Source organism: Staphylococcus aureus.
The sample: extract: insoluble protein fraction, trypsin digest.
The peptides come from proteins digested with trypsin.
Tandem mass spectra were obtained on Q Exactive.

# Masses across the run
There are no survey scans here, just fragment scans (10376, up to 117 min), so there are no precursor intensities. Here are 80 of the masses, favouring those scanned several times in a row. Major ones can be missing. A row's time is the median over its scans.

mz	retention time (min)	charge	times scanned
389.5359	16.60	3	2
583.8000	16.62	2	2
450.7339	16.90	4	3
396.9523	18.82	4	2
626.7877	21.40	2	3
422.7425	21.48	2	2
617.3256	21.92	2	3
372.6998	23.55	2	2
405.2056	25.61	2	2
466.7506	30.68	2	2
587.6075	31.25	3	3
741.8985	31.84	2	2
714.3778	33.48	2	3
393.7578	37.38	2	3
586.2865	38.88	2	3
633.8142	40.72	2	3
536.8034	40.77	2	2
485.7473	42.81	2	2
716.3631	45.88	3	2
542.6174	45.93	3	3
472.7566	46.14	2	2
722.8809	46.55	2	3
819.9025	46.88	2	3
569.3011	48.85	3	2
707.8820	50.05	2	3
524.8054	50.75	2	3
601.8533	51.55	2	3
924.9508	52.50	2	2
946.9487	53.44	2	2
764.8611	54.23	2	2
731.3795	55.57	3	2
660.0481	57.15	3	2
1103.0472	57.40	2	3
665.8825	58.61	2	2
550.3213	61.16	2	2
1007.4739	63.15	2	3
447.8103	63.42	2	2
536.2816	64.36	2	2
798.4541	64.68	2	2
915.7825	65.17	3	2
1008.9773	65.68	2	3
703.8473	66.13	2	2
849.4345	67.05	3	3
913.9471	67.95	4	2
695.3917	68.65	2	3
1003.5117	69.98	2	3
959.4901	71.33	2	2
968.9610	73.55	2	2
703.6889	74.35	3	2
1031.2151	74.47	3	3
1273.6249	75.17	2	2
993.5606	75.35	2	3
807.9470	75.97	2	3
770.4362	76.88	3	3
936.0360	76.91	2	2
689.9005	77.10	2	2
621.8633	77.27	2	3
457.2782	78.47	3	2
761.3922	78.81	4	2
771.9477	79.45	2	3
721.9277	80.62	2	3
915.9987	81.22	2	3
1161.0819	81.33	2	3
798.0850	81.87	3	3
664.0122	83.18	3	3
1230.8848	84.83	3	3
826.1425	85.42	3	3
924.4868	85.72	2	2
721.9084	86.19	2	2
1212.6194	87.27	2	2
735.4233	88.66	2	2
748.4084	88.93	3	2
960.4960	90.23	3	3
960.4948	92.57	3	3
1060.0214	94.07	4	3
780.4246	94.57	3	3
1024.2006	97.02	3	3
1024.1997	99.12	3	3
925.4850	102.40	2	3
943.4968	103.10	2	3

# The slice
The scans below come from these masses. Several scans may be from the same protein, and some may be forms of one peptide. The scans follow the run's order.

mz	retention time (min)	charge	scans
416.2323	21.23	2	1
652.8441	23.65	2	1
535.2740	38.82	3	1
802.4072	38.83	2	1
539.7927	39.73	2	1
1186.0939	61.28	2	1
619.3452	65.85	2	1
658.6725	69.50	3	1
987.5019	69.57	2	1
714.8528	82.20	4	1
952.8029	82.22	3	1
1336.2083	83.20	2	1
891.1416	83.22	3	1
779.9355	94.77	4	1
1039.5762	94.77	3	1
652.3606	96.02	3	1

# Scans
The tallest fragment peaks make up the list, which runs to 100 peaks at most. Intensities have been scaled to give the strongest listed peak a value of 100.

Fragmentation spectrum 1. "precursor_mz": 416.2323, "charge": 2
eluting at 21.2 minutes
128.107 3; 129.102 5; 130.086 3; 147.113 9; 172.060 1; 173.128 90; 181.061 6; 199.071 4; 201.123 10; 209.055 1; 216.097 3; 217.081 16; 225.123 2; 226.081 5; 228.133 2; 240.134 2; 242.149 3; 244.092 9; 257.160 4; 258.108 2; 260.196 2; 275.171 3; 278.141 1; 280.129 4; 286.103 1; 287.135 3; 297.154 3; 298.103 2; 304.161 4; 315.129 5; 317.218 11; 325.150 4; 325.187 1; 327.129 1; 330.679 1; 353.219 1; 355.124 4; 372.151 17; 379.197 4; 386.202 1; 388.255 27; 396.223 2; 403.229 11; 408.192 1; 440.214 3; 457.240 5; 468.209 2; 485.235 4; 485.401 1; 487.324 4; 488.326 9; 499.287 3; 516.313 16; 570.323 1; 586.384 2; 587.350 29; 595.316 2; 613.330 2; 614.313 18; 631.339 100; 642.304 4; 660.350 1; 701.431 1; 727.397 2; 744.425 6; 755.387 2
Ion assignments: 129.102 y1-H2O | 130.086 y1-NH3 | 147.113 y1 | 173.128 a2 | 201.123 b2 | 216.097 internal-NE-CO | 226.081 internal-NE-H2O | 228.133 internal-LN | 242.149 internal-AGI | 244.092 internal-NE | 258.108 internal-EAG | 260.196 y2 | 297.154 b3-H2O | 315.129 internal-NEA | 317.218 y3 | 372.151 internal-NEAG | 388.255 y4 | 499.287 y5-H2O | 613.330 y6-H2O | 614.313 y6-NH3 | 631.339 y6 | 727.397 y7-NH3 | 744.425 y7
Top hit: SLNEAGIK - confident, 99%
Protein: DEAD-box ATP-dependent RNA helicase CshB (cshB, A0A7U4PGW5)

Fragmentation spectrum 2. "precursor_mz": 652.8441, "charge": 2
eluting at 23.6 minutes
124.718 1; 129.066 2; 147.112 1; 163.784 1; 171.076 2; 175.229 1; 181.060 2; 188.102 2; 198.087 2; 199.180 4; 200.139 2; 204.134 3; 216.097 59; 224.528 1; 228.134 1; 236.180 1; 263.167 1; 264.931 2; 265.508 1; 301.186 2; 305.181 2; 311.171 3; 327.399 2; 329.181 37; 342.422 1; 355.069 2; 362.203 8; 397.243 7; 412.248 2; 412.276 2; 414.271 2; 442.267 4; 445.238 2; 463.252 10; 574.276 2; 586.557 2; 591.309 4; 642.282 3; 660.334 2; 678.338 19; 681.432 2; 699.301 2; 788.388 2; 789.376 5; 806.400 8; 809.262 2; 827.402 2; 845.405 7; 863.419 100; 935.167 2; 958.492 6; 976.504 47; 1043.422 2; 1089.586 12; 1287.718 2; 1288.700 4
Ion assignments: 147.112 y1 | 188.102 a2 | 198.087 b2-H2O | 200.139 internal-NL-CO | 204.134 y2 | 216.097 b2 | 228.134 internal-NL | 301.186 a3 | 305.181 y3 | 311.171 b3-H2O | 329.181 b3 | 362.203 y4 | 414.271 a4 | 442.267 b4 | 445.238 y5-H2O | 463.252 y5 | 574.276 y6-NH3 | 591.309 y6 | 660.334 y7-H2O | 678.338 y7 | 788.388 y8-H2O | 789.376 y8-NH3 | 806.400 y8 | 845.405 y9-H2O | 863.419 y9 | 958.492 y10-H2O | 976.504 y10 | 1089.586 y11
Top hit: TNLIGQSQTGTGK - confident, 99%
Protein: DEAD-box ATP-dependent RNA helicase CshB (cshB, A0A7U4PGW5)

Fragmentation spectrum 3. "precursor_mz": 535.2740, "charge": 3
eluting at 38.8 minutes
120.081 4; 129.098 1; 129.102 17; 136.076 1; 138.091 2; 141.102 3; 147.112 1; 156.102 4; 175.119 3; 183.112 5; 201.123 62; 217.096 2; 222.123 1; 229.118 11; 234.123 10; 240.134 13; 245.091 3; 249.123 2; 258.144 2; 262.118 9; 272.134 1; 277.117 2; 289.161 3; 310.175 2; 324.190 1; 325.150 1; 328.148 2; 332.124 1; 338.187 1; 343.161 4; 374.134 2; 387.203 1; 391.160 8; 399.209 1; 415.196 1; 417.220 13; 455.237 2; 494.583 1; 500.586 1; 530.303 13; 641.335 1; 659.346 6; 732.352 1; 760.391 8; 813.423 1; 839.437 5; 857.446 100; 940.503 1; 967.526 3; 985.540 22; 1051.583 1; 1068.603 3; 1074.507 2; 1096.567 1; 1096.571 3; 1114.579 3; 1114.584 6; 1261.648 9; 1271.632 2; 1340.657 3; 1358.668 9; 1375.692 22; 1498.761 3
Ion assignments: 120.081 Imm-F | 175.119 y1 | 201.123 a2 | 229.118 b2 | 234.123 internal-NF-CO | 240.134 internal-EK-H2O | 249.123 internal-FE-CO | 258.144 internal-EK | 262.118 internal-NF | 272.134 y2-NH3 | 277.117 internal-FE | 289.161 y2 | 325.150 b3-H2O | 328.148 internal-PTE | 343.161 b3 | 391.160 internal-NFE | 399.209 y3-H2O | 417.220 y3 | 530.303 y4 | 641.335 y5-H2O | 659.346 y5 | 760.391 y6 | 839.437 y7-H2O | 857.446 y7 | 967.526 y8-H2O | 985.540 y8 | 1074.507 b9 | 1096.571 y9-H2O | 1114.584 y9 | 1261.648 y10 | 1358.668 y11-NH3 | 1375.692 y11
Top hit: DLNFEKPTEIQNR - confident, 99%
Protein: DEAD-box ATP-dependent RNA helicase CshB (cshB, A0A7U4PGW5)

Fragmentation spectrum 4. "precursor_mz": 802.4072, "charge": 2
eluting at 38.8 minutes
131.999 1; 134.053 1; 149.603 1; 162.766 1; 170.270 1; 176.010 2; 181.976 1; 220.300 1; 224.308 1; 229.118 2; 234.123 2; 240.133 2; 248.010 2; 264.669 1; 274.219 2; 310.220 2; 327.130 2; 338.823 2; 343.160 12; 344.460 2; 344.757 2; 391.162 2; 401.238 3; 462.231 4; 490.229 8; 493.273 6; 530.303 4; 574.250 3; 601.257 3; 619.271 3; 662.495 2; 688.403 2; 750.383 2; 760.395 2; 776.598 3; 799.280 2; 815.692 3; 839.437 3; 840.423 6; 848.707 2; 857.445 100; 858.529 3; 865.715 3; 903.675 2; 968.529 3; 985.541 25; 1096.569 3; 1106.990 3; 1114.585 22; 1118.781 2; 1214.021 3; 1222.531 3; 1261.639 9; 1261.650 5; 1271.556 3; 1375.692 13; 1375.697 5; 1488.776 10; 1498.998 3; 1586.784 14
Same neutral mass as scan 3, in a different charge state and at about the same time. Recurring here: that scan's b3, y4, y6, y7, y8, y9, y10 and y11.
Ion assignments: 229.118 b2 | 343.160 b3 | 391.162 internal-NFE | 462.231 a4 | 490.229 b4 | 493.273 y8++ | 530.303 y4 | 601.257 b5-H2O | 619.271 b5 | 760.395 y6 | 839.437 y7-H2O | 840.423 y7-NH3 | 857.445 y7 | 985.541 y8 | 1096.569 y9-H2O | 1114.585 y9 | 1261.650 y10 | 1375.697 y11 | 1488.776 y12
Top hit: DLNFEKPTEIQNR - confident, 99%
Protein: DEAD-box ATP-dependent RNA helicase CshB (cshB, A0A7U4PGW5)

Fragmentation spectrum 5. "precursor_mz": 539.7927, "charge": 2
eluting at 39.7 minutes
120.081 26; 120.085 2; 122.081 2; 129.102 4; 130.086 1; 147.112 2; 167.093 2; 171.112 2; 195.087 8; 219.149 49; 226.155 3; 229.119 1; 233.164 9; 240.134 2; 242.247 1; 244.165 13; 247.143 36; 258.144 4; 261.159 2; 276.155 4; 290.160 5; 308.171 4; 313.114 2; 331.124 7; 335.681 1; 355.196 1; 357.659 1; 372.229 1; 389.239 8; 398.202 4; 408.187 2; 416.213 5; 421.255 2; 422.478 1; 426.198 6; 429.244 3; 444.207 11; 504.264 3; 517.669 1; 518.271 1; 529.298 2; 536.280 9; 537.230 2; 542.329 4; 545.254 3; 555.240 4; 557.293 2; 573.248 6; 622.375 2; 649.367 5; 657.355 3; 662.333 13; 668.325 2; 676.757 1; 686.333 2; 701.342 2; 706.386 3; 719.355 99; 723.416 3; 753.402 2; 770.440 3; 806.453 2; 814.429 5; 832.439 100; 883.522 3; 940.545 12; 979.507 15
Ion assignments: 120.081 Imm-F | 129.102 y1-H2O | 130.086 y1-NH3 | 147.112 y1 | 171.112 internal-IG | 219.149 a2 | 229.119 internal-DI | 233.164 internal-FI-CO | 247.143 b2 | 258.144 y2-H2O | 261.159 internal-FI | 276.155 y2 | 331.124 internal-GGTD | 389.239 y3 | 504.264 y4 | 662.333 y6 | 701.342 y7-H2O | 719.355 y7 | 814.429 y8-H2O | 832.439 y8 | 979.507 y9
Top hit: VFIGGTDIEK - confident, 99%
Protein: DEAD-box ATP-dependent RNA helicase CshB (cshB, A0A7U4PGW5)

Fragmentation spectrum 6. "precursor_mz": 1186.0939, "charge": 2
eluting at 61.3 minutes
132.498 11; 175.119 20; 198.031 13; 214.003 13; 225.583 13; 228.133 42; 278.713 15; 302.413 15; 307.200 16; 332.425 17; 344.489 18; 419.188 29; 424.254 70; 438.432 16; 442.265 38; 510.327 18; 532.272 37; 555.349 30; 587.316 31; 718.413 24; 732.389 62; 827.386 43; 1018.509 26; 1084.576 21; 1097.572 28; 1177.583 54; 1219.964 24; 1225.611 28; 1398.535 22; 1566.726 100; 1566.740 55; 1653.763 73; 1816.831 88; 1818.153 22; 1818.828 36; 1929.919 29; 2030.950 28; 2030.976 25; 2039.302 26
Ion assignments: 175.119 y1 | 228.133 b3 | 419.188 y3 | 424.254 b5-H2O | 442.265 b5 | 532.272 y4 | 555.349 b6 | 718.413 b7 | 732.389 y6 | 827.386 y14++ | 1177.583 p-NH3++ | 1225.611 y10 | 1566.740 y13 | 1653.763 y14 | 1816.831 y15 | 1929.919 y16 | 2030.976 y17
Top hit: GVAITLYSPDEEHNISLIEDR - confident, 99%
Protein: DEAD-box ATP-dependent RNA helicase CshB (cshB, A0A7U4PGW5)

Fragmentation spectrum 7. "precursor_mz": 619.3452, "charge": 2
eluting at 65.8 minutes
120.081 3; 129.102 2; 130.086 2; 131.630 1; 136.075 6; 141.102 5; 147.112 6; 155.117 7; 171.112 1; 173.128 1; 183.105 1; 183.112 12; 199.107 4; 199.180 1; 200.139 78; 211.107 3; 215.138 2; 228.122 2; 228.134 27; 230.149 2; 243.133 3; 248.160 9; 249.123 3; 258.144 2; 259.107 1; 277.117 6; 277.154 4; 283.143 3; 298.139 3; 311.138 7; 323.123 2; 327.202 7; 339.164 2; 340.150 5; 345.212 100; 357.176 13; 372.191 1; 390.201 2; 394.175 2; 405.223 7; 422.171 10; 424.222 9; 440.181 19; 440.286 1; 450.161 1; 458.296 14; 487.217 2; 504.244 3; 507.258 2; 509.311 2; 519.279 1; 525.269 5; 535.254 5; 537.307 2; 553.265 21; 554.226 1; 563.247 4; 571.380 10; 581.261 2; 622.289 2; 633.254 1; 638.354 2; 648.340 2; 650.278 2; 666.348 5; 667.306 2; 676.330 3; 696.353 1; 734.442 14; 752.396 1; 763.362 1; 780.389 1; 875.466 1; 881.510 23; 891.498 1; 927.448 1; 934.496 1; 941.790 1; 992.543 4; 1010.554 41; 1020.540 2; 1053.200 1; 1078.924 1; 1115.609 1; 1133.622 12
Ion assignments: 120.081 Imm-F | 129.102 y1-H2O | 130.086 y1-NH3 | 136.075 Imm-Y | 147.112 y1 | 171.112 internal-PT-CO | 199.107 internal-PT | 200.139 a2 | 211.107 b2-NH3 | 215.138 internal-IE-CO | 228.134 b2 | 230.149 y2-H2O | 243.133 internal-IE | 248.160 y2 | 249.123 internal-EF-CO | 259.107 internal-EF-H2O | 277.117 internal-EF | 277.154 internal-YL | 283.143 internal-FY-CO | 311.138 internal-FY | 327.202 y3-H2O | 339.164 b3-H2O | 340.150 b3-NH3 | 345.212 y3 | 357.176 b3 | 372.191 internal-IEF-H2O | 390.201 internal-IEF | 422.171 internal-EFY-H2O | 424.222 internal-FYL | 440.181 internal-EFY | 440.286 y4-H2O | 458.296 y4 | 487.217 b4-NH3 | 504.244 b4 | 537.307 internal-FYLI | 553.265 internal-IEFY | 571.380 y5 | 650.278 b5-NH3 | 667.306 b5 | 734.442 y6 | 752.396 a6 | 763.362 b6-NH3 | 780.389 b6 | 875.466 b7-H2O | 881.510 y7 | 992.543 y8-H2O | 1010.554 y8
Top hit: NIEFYLIPTK - confident, 99%
Protein: DEAD-box ATP-dependent RNA helicase CshB (cshB, A0A7U4PGW5)

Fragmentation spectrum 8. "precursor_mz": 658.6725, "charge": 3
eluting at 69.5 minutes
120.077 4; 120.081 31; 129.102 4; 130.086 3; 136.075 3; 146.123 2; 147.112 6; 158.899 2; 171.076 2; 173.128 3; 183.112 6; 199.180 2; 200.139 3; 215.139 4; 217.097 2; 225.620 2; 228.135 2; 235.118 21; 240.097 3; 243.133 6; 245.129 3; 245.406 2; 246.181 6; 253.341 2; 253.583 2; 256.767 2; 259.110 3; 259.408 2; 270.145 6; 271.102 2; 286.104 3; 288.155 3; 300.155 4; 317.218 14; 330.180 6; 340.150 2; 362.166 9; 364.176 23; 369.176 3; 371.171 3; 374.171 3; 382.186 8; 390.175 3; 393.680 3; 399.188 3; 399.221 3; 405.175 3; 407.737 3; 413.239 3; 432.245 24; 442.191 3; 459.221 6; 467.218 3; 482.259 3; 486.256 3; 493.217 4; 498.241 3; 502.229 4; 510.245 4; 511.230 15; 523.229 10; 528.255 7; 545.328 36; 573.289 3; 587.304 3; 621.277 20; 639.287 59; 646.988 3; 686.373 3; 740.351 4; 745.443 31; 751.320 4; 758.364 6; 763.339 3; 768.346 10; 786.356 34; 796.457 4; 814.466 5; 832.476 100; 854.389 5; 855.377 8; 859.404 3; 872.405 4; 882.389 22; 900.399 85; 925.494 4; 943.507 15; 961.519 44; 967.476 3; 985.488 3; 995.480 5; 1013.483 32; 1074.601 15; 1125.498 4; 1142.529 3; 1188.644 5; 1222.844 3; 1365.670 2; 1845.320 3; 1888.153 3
Ion assignments: 120.081 Imm-F | 129.102 y1-H2O | 130.086 y1-NH3 | 147.112 y1 | 200.139 internal-NL-CO | 215.139 internal-LE-CO | 228.135 internal-NL | 235.118 b2 | 243.133 internal-LE | 245.129 internal-PF | 246.181 y2 | 270.145 internal-SSL-H2O | 288.155 internal-SSL | 300.155 internal-IDA | 317.218 y3 | 364.176 b3-H2O | 374.171 internal-PFE | 382.186 b3 | 390.175 internal-QFN | 393.680 b6++ | 399.221 internal-IDAV | 405.175 internal-FEQ | 407.737 y8-H2O++ | 413.239 internal-LIDA | 432.245 y4 | 442.191 b7-NH3++ | 493.217 b4-H2O | 498.241 b8-H2O++ | 502.229 internal-PFEQ | 511.230 b4 | 545.328 y5 | 621.277 b5-H2O | 639.287 b5 | 745.443 y7 | 758.364 a6 | 763.339 internal-PFEQFN | 768.346 b6-H2O | 786.356 b6 | 814.466 y8-H2O | 832.476 y8 | 872.405 a7 | 882.389 b7-H2O | 900.399 b7 | 943.507 y9-H2O | 961.519 y9 | 985.488 a8 | 995.480 b8-H2O | 1013.483 b8 | 1074.601 y10 | 1125.498 b9-NH3 | 1142.529 b9 | 1188.644 y11
Top hit: HPFEQFNLESSLIDAVK - confident, 99%
Protein: DEAD-box ATP-dependent RNA helicase CshB (cshB, A0A7U4PGW5)

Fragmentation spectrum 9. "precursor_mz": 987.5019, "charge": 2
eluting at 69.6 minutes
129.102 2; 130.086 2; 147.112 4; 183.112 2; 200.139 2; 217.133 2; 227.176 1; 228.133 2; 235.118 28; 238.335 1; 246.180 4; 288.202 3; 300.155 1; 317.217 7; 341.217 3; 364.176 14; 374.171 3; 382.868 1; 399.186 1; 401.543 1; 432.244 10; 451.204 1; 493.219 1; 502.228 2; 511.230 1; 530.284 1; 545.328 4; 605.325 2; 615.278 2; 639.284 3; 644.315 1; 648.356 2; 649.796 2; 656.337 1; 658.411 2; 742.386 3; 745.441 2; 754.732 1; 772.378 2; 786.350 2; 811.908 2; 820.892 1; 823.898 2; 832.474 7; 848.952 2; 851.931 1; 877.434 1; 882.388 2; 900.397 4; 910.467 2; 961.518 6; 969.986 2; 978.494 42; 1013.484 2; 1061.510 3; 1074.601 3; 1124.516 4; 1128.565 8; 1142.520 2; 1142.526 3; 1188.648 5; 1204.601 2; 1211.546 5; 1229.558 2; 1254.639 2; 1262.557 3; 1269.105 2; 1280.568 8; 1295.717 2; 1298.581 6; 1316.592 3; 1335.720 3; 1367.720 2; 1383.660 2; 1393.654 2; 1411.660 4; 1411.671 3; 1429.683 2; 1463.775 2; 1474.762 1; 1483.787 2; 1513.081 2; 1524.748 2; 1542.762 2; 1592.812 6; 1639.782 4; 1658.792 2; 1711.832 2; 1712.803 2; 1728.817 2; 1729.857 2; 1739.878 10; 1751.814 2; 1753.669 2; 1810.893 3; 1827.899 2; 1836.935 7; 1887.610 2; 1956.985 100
Same neutral mass as scan 8, at another charge and at about the same time. Recurring here: that scan's y3, y4, y5, y7, y8, y9, y10 and y11.
Ion assignments: 129.102 y1-H2O | 130.086 y1-NH3 | 147.112 y1 | 200.139 internal-NL-CO | 227.176 internal-LI | 228.133 internal-NL | 235.118 b2 | 246.180 y2 | 300.155 internal-IDA | 317.217 y3 | 364.176 b3-H2O | 374.171 internal-PFE | 432.244 y4 | 493.219 b4-H2O | 502.228 internal-PFEQ | 511.230 b4 | 545.328 y5 | 615.278 b10++ | 639.284 b5 | 649.796 b11-H2O++ | 658.411 y6 | 745.441 y7 | 786.350 b6 | 832.474 y8 | 882.388 b7-H2O | 900.397 b7 | 910.467 y16-NH3++ | 961.518 y9 | 978.494 p-H2O++ | 1013.484 b8 | 1074.601 y10 | 1124.516 b9-H2O | 1142.526 b9 | 1188.648 y11 | 1211.546 b10-H2O | 1229.558 b10 | 1298.581 b11-H2O | 1316.592 b11 | 1335.720 y12 | 1411.660 b12-H2O | 1429.683 b12 | 1463.775 y13 | 1524.748 b13-H2O | 1542.762 b13 | 1592.812 y14 | 1639.782 b14-H2O | 1728.817 b15 | 1739.878 y15 | 1827.899 b16 | 1836.935 y16
Top hit: HPFEQFNLESSLIDAVK - confident, 99%
Protein: DEAD-box ATP-dependent RNA helicase CshB (cshB, A0A7U4PGW5)

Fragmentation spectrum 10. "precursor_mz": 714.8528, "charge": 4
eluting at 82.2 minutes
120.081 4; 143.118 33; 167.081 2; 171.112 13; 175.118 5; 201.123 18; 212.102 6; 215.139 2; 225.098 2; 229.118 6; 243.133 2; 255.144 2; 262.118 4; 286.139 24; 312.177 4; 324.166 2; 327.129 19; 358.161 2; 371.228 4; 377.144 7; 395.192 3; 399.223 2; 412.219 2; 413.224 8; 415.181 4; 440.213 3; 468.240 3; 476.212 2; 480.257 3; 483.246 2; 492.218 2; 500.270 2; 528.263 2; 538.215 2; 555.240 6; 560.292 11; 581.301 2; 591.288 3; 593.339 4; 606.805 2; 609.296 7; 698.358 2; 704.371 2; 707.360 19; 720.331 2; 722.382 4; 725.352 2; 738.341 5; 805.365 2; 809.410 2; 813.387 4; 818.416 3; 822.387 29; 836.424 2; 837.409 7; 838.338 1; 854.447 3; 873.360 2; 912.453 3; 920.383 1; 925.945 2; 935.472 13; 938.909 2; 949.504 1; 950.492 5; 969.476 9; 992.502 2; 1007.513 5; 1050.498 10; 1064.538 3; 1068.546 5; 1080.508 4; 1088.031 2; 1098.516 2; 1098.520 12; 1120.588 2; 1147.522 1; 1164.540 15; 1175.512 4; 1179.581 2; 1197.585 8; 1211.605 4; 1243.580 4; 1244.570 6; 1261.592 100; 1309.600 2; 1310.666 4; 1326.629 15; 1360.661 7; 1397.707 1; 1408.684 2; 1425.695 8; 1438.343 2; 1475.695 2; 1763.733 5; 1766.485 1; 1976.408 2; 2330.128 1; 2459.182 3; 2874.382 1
Ion assignments: 120.081 Imm-F | 143.118 a2 | 171.112 b2 | 175.118 y1 | 201.123 internal-ID-CO | 212.102 internal-PN | 215.139 internal-IE-CO | 225.098 internal-SH | 229.118 internal-ID | 243.133 internal-IE | 262.118 internal-NF | 286.139 b3 | 312.177 y2 | 324.166 internal-VSH | 327.129 internal-PND | 358.161 internal-DIE | 371.228 a4 | 377.144 internal-NFD | 399.223 b4 | 413.224 y3 | 415.181 internal-DIEG | 440.213 internal-PNDI | 468.240 y7++ | 476.212 internal-NFDV | 500.270 a5 | 528.263 b5 | 555.240 internal-PNDID | 560.292 y4 | 707.360 y5 | 738.341 y12++ | 805.365 y6-NH3 | 822.387 y6 | 935.472 y7 | 1007.513 b10 | 1050.498 y8 | 1120.588 b11 | 1147.522 y9-NH3 | 1164.540 y9 | 1243.580 y10-H2O | 1244.570 y10-NH3 | 1261.592 y10 | 1360.661 y11 | 1475.695 y12
Top hit: GIDIEGVSHVINFDVPNDIDFFTHR - confident, 99%
Protein: DEAD-box ATP-dependent RNA helicase CshB (cshB, A0A7U4PGW5)

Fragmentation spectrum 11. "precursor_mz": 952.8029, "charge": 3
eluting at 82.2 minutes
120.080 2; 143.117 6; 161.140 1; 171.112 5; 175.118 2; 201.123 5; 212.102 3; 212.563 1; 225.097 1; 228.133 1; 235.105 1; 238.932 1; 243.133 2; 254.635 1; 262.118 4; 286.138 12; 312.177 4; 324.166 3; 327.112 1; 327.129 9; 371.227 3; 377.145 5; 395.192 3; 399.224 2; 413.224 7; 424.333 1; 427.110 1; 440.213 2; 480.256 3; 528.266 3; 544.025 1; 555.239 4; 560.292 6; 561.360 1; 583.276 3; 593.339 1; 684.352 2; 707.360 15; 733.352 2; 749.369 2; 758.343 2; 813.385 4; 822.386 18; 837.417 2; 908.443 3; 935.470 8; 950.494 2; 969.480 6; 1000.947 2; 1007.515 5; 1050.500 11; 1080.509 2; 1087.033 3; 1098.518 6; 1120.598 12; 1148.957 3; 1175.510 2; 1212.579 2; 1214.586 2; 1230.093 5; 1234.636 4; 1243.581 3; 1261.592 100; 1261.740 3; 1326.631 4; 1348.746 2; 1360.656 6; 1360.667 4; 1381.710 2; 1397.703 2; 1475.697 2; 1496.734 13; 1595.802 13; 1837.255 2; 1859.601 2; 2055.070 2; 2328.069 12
Same neutral mass as scan 10, in a different charge state and at about the same time. The peaks in common include scan 10's y4, y5, y6, y7, y8, y10, y11 and y12.
Ion assignments: 120.080 Imm-F | 143.117 a2 | 171.112 b2 | 175.118 y1 | 212.102 internal-PN | 225.097 internal-SH | 228.133 internal-IN | 243.133 internal-IE | 262.118 internal-NF | 286.138 b3 | 312.177 y2 | 324.166 internal-VSH | 327.129 internal-PND | 371.227 a4 | 377.145 internal-NFD | 399.224 b4 | 413.224 y3 | 440.213 internal-PNDI | 528.266 b5 | 555.239 internal-PNDID | 560.292 y4 | 684.352 b7 | 707.360 y5 | 822.386 y6 | 908.443 b9 | 935.470 y7 | 1007.515 b10 | 1050.500 y8 | 1087.033 y18++ | 1120.598 b11 | 1234.636 b12 | 1243.581 y10-H2O | 1261.592 y10 | 1360.667 y11 | 1381.710 b13 | 1475.697 y12 | 1496.734 b14 | 1595.802 b15
Top hit: GIDIEGVSHVINFDVPNDIDFFTHR - confident, 99%
Protein: DEAD-box ATP-dependent RNA helicase CshB (cshB, A0A7U4PGW5)

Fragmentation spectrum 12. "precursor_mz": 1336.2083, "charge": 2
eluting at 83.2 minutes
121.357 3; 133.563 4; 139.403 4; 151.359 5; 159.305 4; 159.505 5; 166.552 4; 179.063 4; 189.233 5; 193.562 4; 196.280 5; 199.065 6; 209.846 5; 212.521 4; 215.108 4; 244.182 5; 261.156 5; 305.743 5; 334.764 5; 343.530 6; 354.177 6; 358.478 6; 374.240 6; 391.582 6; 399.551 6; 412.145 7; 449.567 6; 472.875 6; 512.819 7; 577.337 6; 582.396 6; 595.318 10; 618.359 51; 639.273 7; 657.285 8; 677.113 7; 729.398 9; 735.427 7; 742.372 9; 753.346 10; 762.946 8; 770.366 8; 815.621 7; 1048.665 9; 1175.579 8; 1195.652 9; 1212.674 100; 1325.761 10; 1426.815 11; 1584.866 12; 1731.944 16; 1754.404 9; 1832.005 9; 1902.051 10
Ion assignments: 261.156 y2 | 354.177 internal-PQQ | 374.240 y3 | 595.318 internal-PQQLQ | 618.359 y5 | 639.273 b6-H2O | 657.285 b6 | 729.398 y6-NH3 | 742.372 a7 | 753.346 b7-NH3 | 770.366 b7 | 1195.652 y10-NH3 | 1212.674 y10 | 1325.761 y11 | 1426.815 y12 | 1584.866 y14 | 1731.944 y15 | 1902.051 y17
Top hit: LEDNANIAVFSATIPQQLQPFLNK - probable, 90%
Protein: DEAD-box ATP-dependent RNA helicase CshB (cshB, A0A7U4PGW5)

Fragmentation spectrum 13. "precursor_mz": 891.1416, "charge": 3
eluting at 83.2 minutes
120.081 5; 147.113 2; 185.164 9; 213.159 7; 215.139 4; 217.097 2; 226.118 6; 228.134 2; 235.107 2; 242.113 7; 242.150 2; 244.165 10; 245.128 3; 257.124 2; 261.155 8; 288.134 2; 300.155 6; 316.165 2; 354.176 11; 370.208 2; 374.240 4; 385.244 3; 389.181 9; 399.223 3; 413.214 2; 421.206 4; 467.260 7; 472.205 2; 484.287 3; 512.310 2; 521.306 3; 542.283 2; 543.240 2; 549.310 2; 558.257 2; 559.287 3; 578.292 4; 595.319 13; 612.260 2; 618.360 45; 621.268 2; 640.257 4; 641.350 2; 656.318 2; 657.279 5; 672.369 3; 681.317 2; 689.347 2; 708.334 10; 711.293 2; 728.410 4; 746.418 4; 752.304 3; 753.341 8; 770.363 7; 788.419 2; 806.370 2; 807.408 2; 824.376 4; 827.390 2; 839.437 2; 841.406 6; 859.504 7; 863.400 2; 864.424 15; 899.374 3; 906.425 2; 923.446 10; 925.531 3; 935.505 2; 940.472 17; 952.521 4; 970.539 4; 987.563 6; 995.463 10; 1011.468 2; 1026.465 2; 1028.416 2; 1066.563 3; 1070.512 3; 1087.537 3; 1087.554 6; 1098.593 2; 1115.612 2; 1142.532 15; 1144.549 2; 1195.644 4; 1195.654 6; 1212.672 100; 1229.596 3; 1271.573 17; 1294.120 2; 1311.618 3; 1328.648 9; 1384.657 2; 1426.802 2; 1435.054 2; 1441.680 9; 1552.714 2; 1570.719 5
The same neutral mass as scan 12, in a different charge state and at about the same time. Recurring here: scan 12's b6, b7, y2, y3, y5, y10 and y12.
Ion assignments: 120.081 Imm-F | 147.113 y1 | 215.139 a2 | 217.097 internal-FS-H2O | 226.118 internal-PQ | 228.134 internal-NI | 235.107 internal-FS | 242.150 internal-QL | 245.128 internal-PF | 257.124 internal-QQ | 261.155 y2 | 354.176 internal-PQQ | 370.208 internal-QQL | 374.240 y3 | 413.214 internal-NANI | 467.260 internal-IPQQ | 472.205 b4 | 521.306 y4 | 543.240 b5 | 595.319 internal-PQQLQ | 618.360 y5 | 640.257 b6-NH3 | 657.279 b6 | 746.418 y6 | 753.341 b7-NH3 | 770.363 b7 | 824.376 b8-NH3 | 841.406 b8 | 859.504 y7 | 923.446 b9-NH3 | 940.472 b9 | 970.539 y8-NH3 | 987.563 y8 | 1070.512 b10-NH3 | 1087.537 b10 | 1098.593 y9-NH3 | 1115.612 y9 | 1195.644 y10-NH3 | 1212.672 y10 | 1328.648 b13-H2O | 1426.802 y12
Top hit: LEDNANIAVFSATIPQQLQPFLNK - confident, 99%
Protein: DEAD-box ATP-dependent RNA helicase CshB (cshB, A0A7U4PGW5)
Likely also present: VLEGLEFMGVYWDPK, 2+, precursor 891.94. Ions: 213.159 b2 | 244.165 y2 | 399.223 b4 | 512.310 b5 | 641.350 b6 | 708.334 y5 | 788.419 b7 | 807.408 y6 | 864.424 y7 | 995.463 y8 | 1142.532 y9 | 1271.573 y10 | 1384.657 y11 | 1441.680 y12 | 1570.719 y13

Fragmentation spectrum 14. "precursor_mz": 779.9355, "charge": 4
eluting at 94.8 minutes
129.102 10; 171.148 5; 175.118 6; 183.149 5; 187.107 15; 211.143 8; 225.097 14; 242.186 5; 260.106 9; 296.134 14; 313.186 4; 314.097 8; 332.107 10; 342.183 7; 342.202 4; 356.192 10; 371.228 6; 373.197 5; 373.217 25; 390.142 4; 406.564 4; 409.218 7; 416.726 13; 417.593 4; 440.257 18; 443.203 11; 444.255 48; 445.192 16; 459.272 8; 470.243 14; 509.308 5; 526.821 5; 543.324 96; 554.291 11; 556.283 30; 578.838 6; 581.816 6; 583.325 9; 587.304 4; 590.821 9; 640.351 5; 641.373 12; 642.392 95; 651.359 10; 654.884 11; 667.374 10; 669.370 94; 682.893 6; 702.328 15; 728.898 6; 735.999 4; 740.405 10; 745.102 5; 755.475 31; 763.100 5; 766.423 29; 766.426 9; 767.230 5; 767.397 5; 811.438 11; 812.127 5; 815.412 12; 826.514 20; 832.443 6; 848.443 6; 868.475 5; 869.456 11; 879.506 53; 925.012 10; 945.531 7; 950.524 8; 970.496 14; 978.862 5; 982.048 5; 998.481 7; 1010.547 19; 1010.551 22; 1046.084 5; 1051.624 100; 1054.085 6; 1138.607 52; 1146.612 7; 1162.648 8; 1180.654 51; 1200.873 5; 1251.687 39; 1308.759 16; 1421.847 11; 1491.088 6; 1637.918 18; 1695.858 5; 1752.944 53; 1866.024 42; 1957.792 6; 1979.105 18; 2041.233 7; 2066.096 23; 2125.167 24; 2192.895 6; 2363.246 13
Ion assignments: 175.118 y1 | 183.149 internal-LP-CO | 211.143 internal-LP | 225.097 b2 | 242.186 internal-IK | 260.106 internal-MQ | 296.134 b3 | 313.186 y6-NH3++ | 314.097 internal-DSE-H2O | 332.107 internal-DSE | 342.183 internal-PLM | 342.202 internal-LID | 356.192 y3-NH3 | 371.228 internal-EIK | 373.217 y3 | 440.257 b8++ | 443.203 b4 | 444.255 y4 | 445.192 internal-IDSE | 470.243 internal-PLMQ | 509.308 internal-PQAIV | 543.324 y5 | 556.283 b5 | 583.325 internal-PLMQL | 641.373 a6 | 642.392 y6 | 651.359 b6-H2O | 654.884 y12++ | 669.370 b6 | 682.893 b12++ | 740.405 b13++ | 755.475 y7 | 766.426 b7 | 826.514 y8 | 848.443 b15++ | 879.506 b8 | 925.012 y17-NH3++ | 1010.551 b9 | 1051.624 y10 | 1054.085 y19++ | 1138.607 b10 | 1162.648 y11-H2O | 1180.654 y11 | 1251.687 b11 | 1308.759 y12 | 1421.847 y13 | 1637.918 y15 | 1695.858 b15 | 1752.944 y16 | 1866.024 y17 | 1979.105 y18 | 2066.096 b18
Top hit: SHAFLLPLMQLIDSEIKEPQAIVVAPTR - confident, 99%
Protein: DEAD-box ATP-dependent RNA helicase CshB (cshB, A0A7U4PGW5)

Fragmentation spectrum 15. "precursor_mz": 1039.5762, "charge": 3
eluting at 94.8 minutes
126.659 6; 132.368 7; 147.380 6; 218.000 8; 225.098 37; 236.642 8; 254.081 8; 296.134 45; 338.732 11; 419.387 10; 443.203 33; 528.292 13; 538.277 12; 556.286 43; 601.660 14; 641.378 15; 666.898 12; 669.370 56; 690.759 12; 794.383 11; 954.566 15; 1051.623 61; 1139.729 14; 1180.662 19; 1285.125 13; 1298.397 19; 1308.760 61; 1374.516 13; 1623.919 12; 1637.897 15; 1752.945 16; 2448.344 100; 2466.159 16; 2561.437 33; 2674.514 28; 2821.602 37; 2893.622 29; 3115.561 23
The same neutral mass as scan 14, at another charge and at about the same time. The peaks in common include scan 14's b3, b4, b5, b6, y10, y11, y12 and y16.
Ion assignments: 225.098 b2 | 296.134 b3 | 443.203 b4 | 528.292 a5 | 538.277 b5-H2O | 556.286 b5 | 641.378 a6 | 669.370 b6 | 954.566 y9 | 1051.623 y10 | 1180.662 y11 | 1308.760 y12 | 1752.945 y16 | 2448.344 y22 | 2561.437 y23 | 2674.514 y24 | 2821.602 y25
Top hit: SHAFLLPLMQLIDSEIKEPQAIVVAPTR - probable, 90%
Protein: DEAD-box ATP-dependent RNA helicase CshB (cshB, A0A7U4PGW5)

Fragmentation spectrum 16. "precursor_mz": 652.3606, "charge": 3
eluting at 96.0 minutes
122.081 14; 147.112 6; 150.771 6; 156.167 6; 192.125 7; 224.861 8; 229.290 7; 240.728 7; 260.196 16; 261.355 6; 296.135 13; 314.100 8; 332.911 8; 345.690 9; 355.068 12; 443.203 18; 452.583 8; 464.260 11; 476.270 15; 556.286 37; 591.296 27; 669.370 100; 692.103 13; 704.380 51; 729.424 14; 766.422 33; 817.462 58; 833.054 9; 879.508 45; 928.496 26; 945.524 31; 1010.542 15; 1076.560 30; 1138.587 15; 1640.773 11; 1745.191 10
Compared with scan 15, this peptide measures about 1161.65 Da lighter. The peaks in common include that scan's b3, b4, b5 and b6. Shifted by that mass: scan 15's y12 to 147.112 (y1 here), y16 to 591.296 (y5 here).
Ion assignments: 147.112 y1 | 260.196 y2 | 296.135 b3 | 443.203 b4 | 464.260 y8-H2O++ | 476.270 y4 | 556.286 b5 | 591.296 y5 | 669.370 b6 | 704.380 y6 | 766.422 b7 | 817.462 y7 | 879.508 b8 | 928.496 y8-NH3 | 945.524 y8 | 1010.542 b9 | 1076.560 y9
Top hit: SHAFLLPLMQLIDSEIK - confident, 99%
Protein: DEAD-box ATP-dependent RNA helicase CshB (cshB, A0A7U4PGW5)

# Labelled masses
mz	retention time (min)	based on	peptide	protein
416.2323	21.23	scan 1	SLNEAGIK	cshB
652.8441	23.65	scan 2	TNLIGQSQTGTGK	cshB
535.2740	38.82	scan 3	DLNFEKPTEIQNR	cshB
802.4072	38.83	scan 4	DLNFEKPTEIQNR	cshB
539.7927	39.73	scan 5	VFIGGTDIEK	cshB
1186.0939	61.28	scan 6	GVAITLYSPDEEHNISLIEDR	cshB
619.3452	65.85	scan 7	NIEFYLIPTK	cshB
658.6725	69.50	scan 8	HPFEQFNLESSLIDAVK	cshB
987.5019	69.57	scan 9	HPFEQFNLESSLIDAVK	cshB
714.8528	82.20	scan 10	GIDIEGVSHVINFDVPNDIDFFTHR	cshB
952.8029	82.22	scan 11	GIDIEGVSHVINFDVPNDIDFFTHR	cshB
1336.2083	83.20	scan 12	LEDNANIAVFSATIPQQLQPFLNK	cshB
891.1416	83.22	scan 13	LEDNANIAVFSATIPQQLQPFLNK	cshB
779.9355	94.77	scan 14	SHAFLLPLMQLIDSEIKEPQAIVVAPTR	cshB
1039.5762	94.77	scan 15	SHAFLLPLMQLIDSEIKEPQAIVVAPTR	cshB
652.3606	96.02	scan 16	SHAFLLPLMQLIDSEIK	cshB

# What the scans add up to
- Scans 1, 2, 3, 4, 5, 6, 7, 8, 9, 10, 11, 12, 13, 14, 15 and 16: 11 peptides of DEAD-box ATP-dependent RNA helicase CshB (cshB, A0A7U4PGW5). These scans cover residues 4-33, 42-82, 106-115, 175-198, 217-226, 262-269, 306-330 and 341-361 of its 448 residues.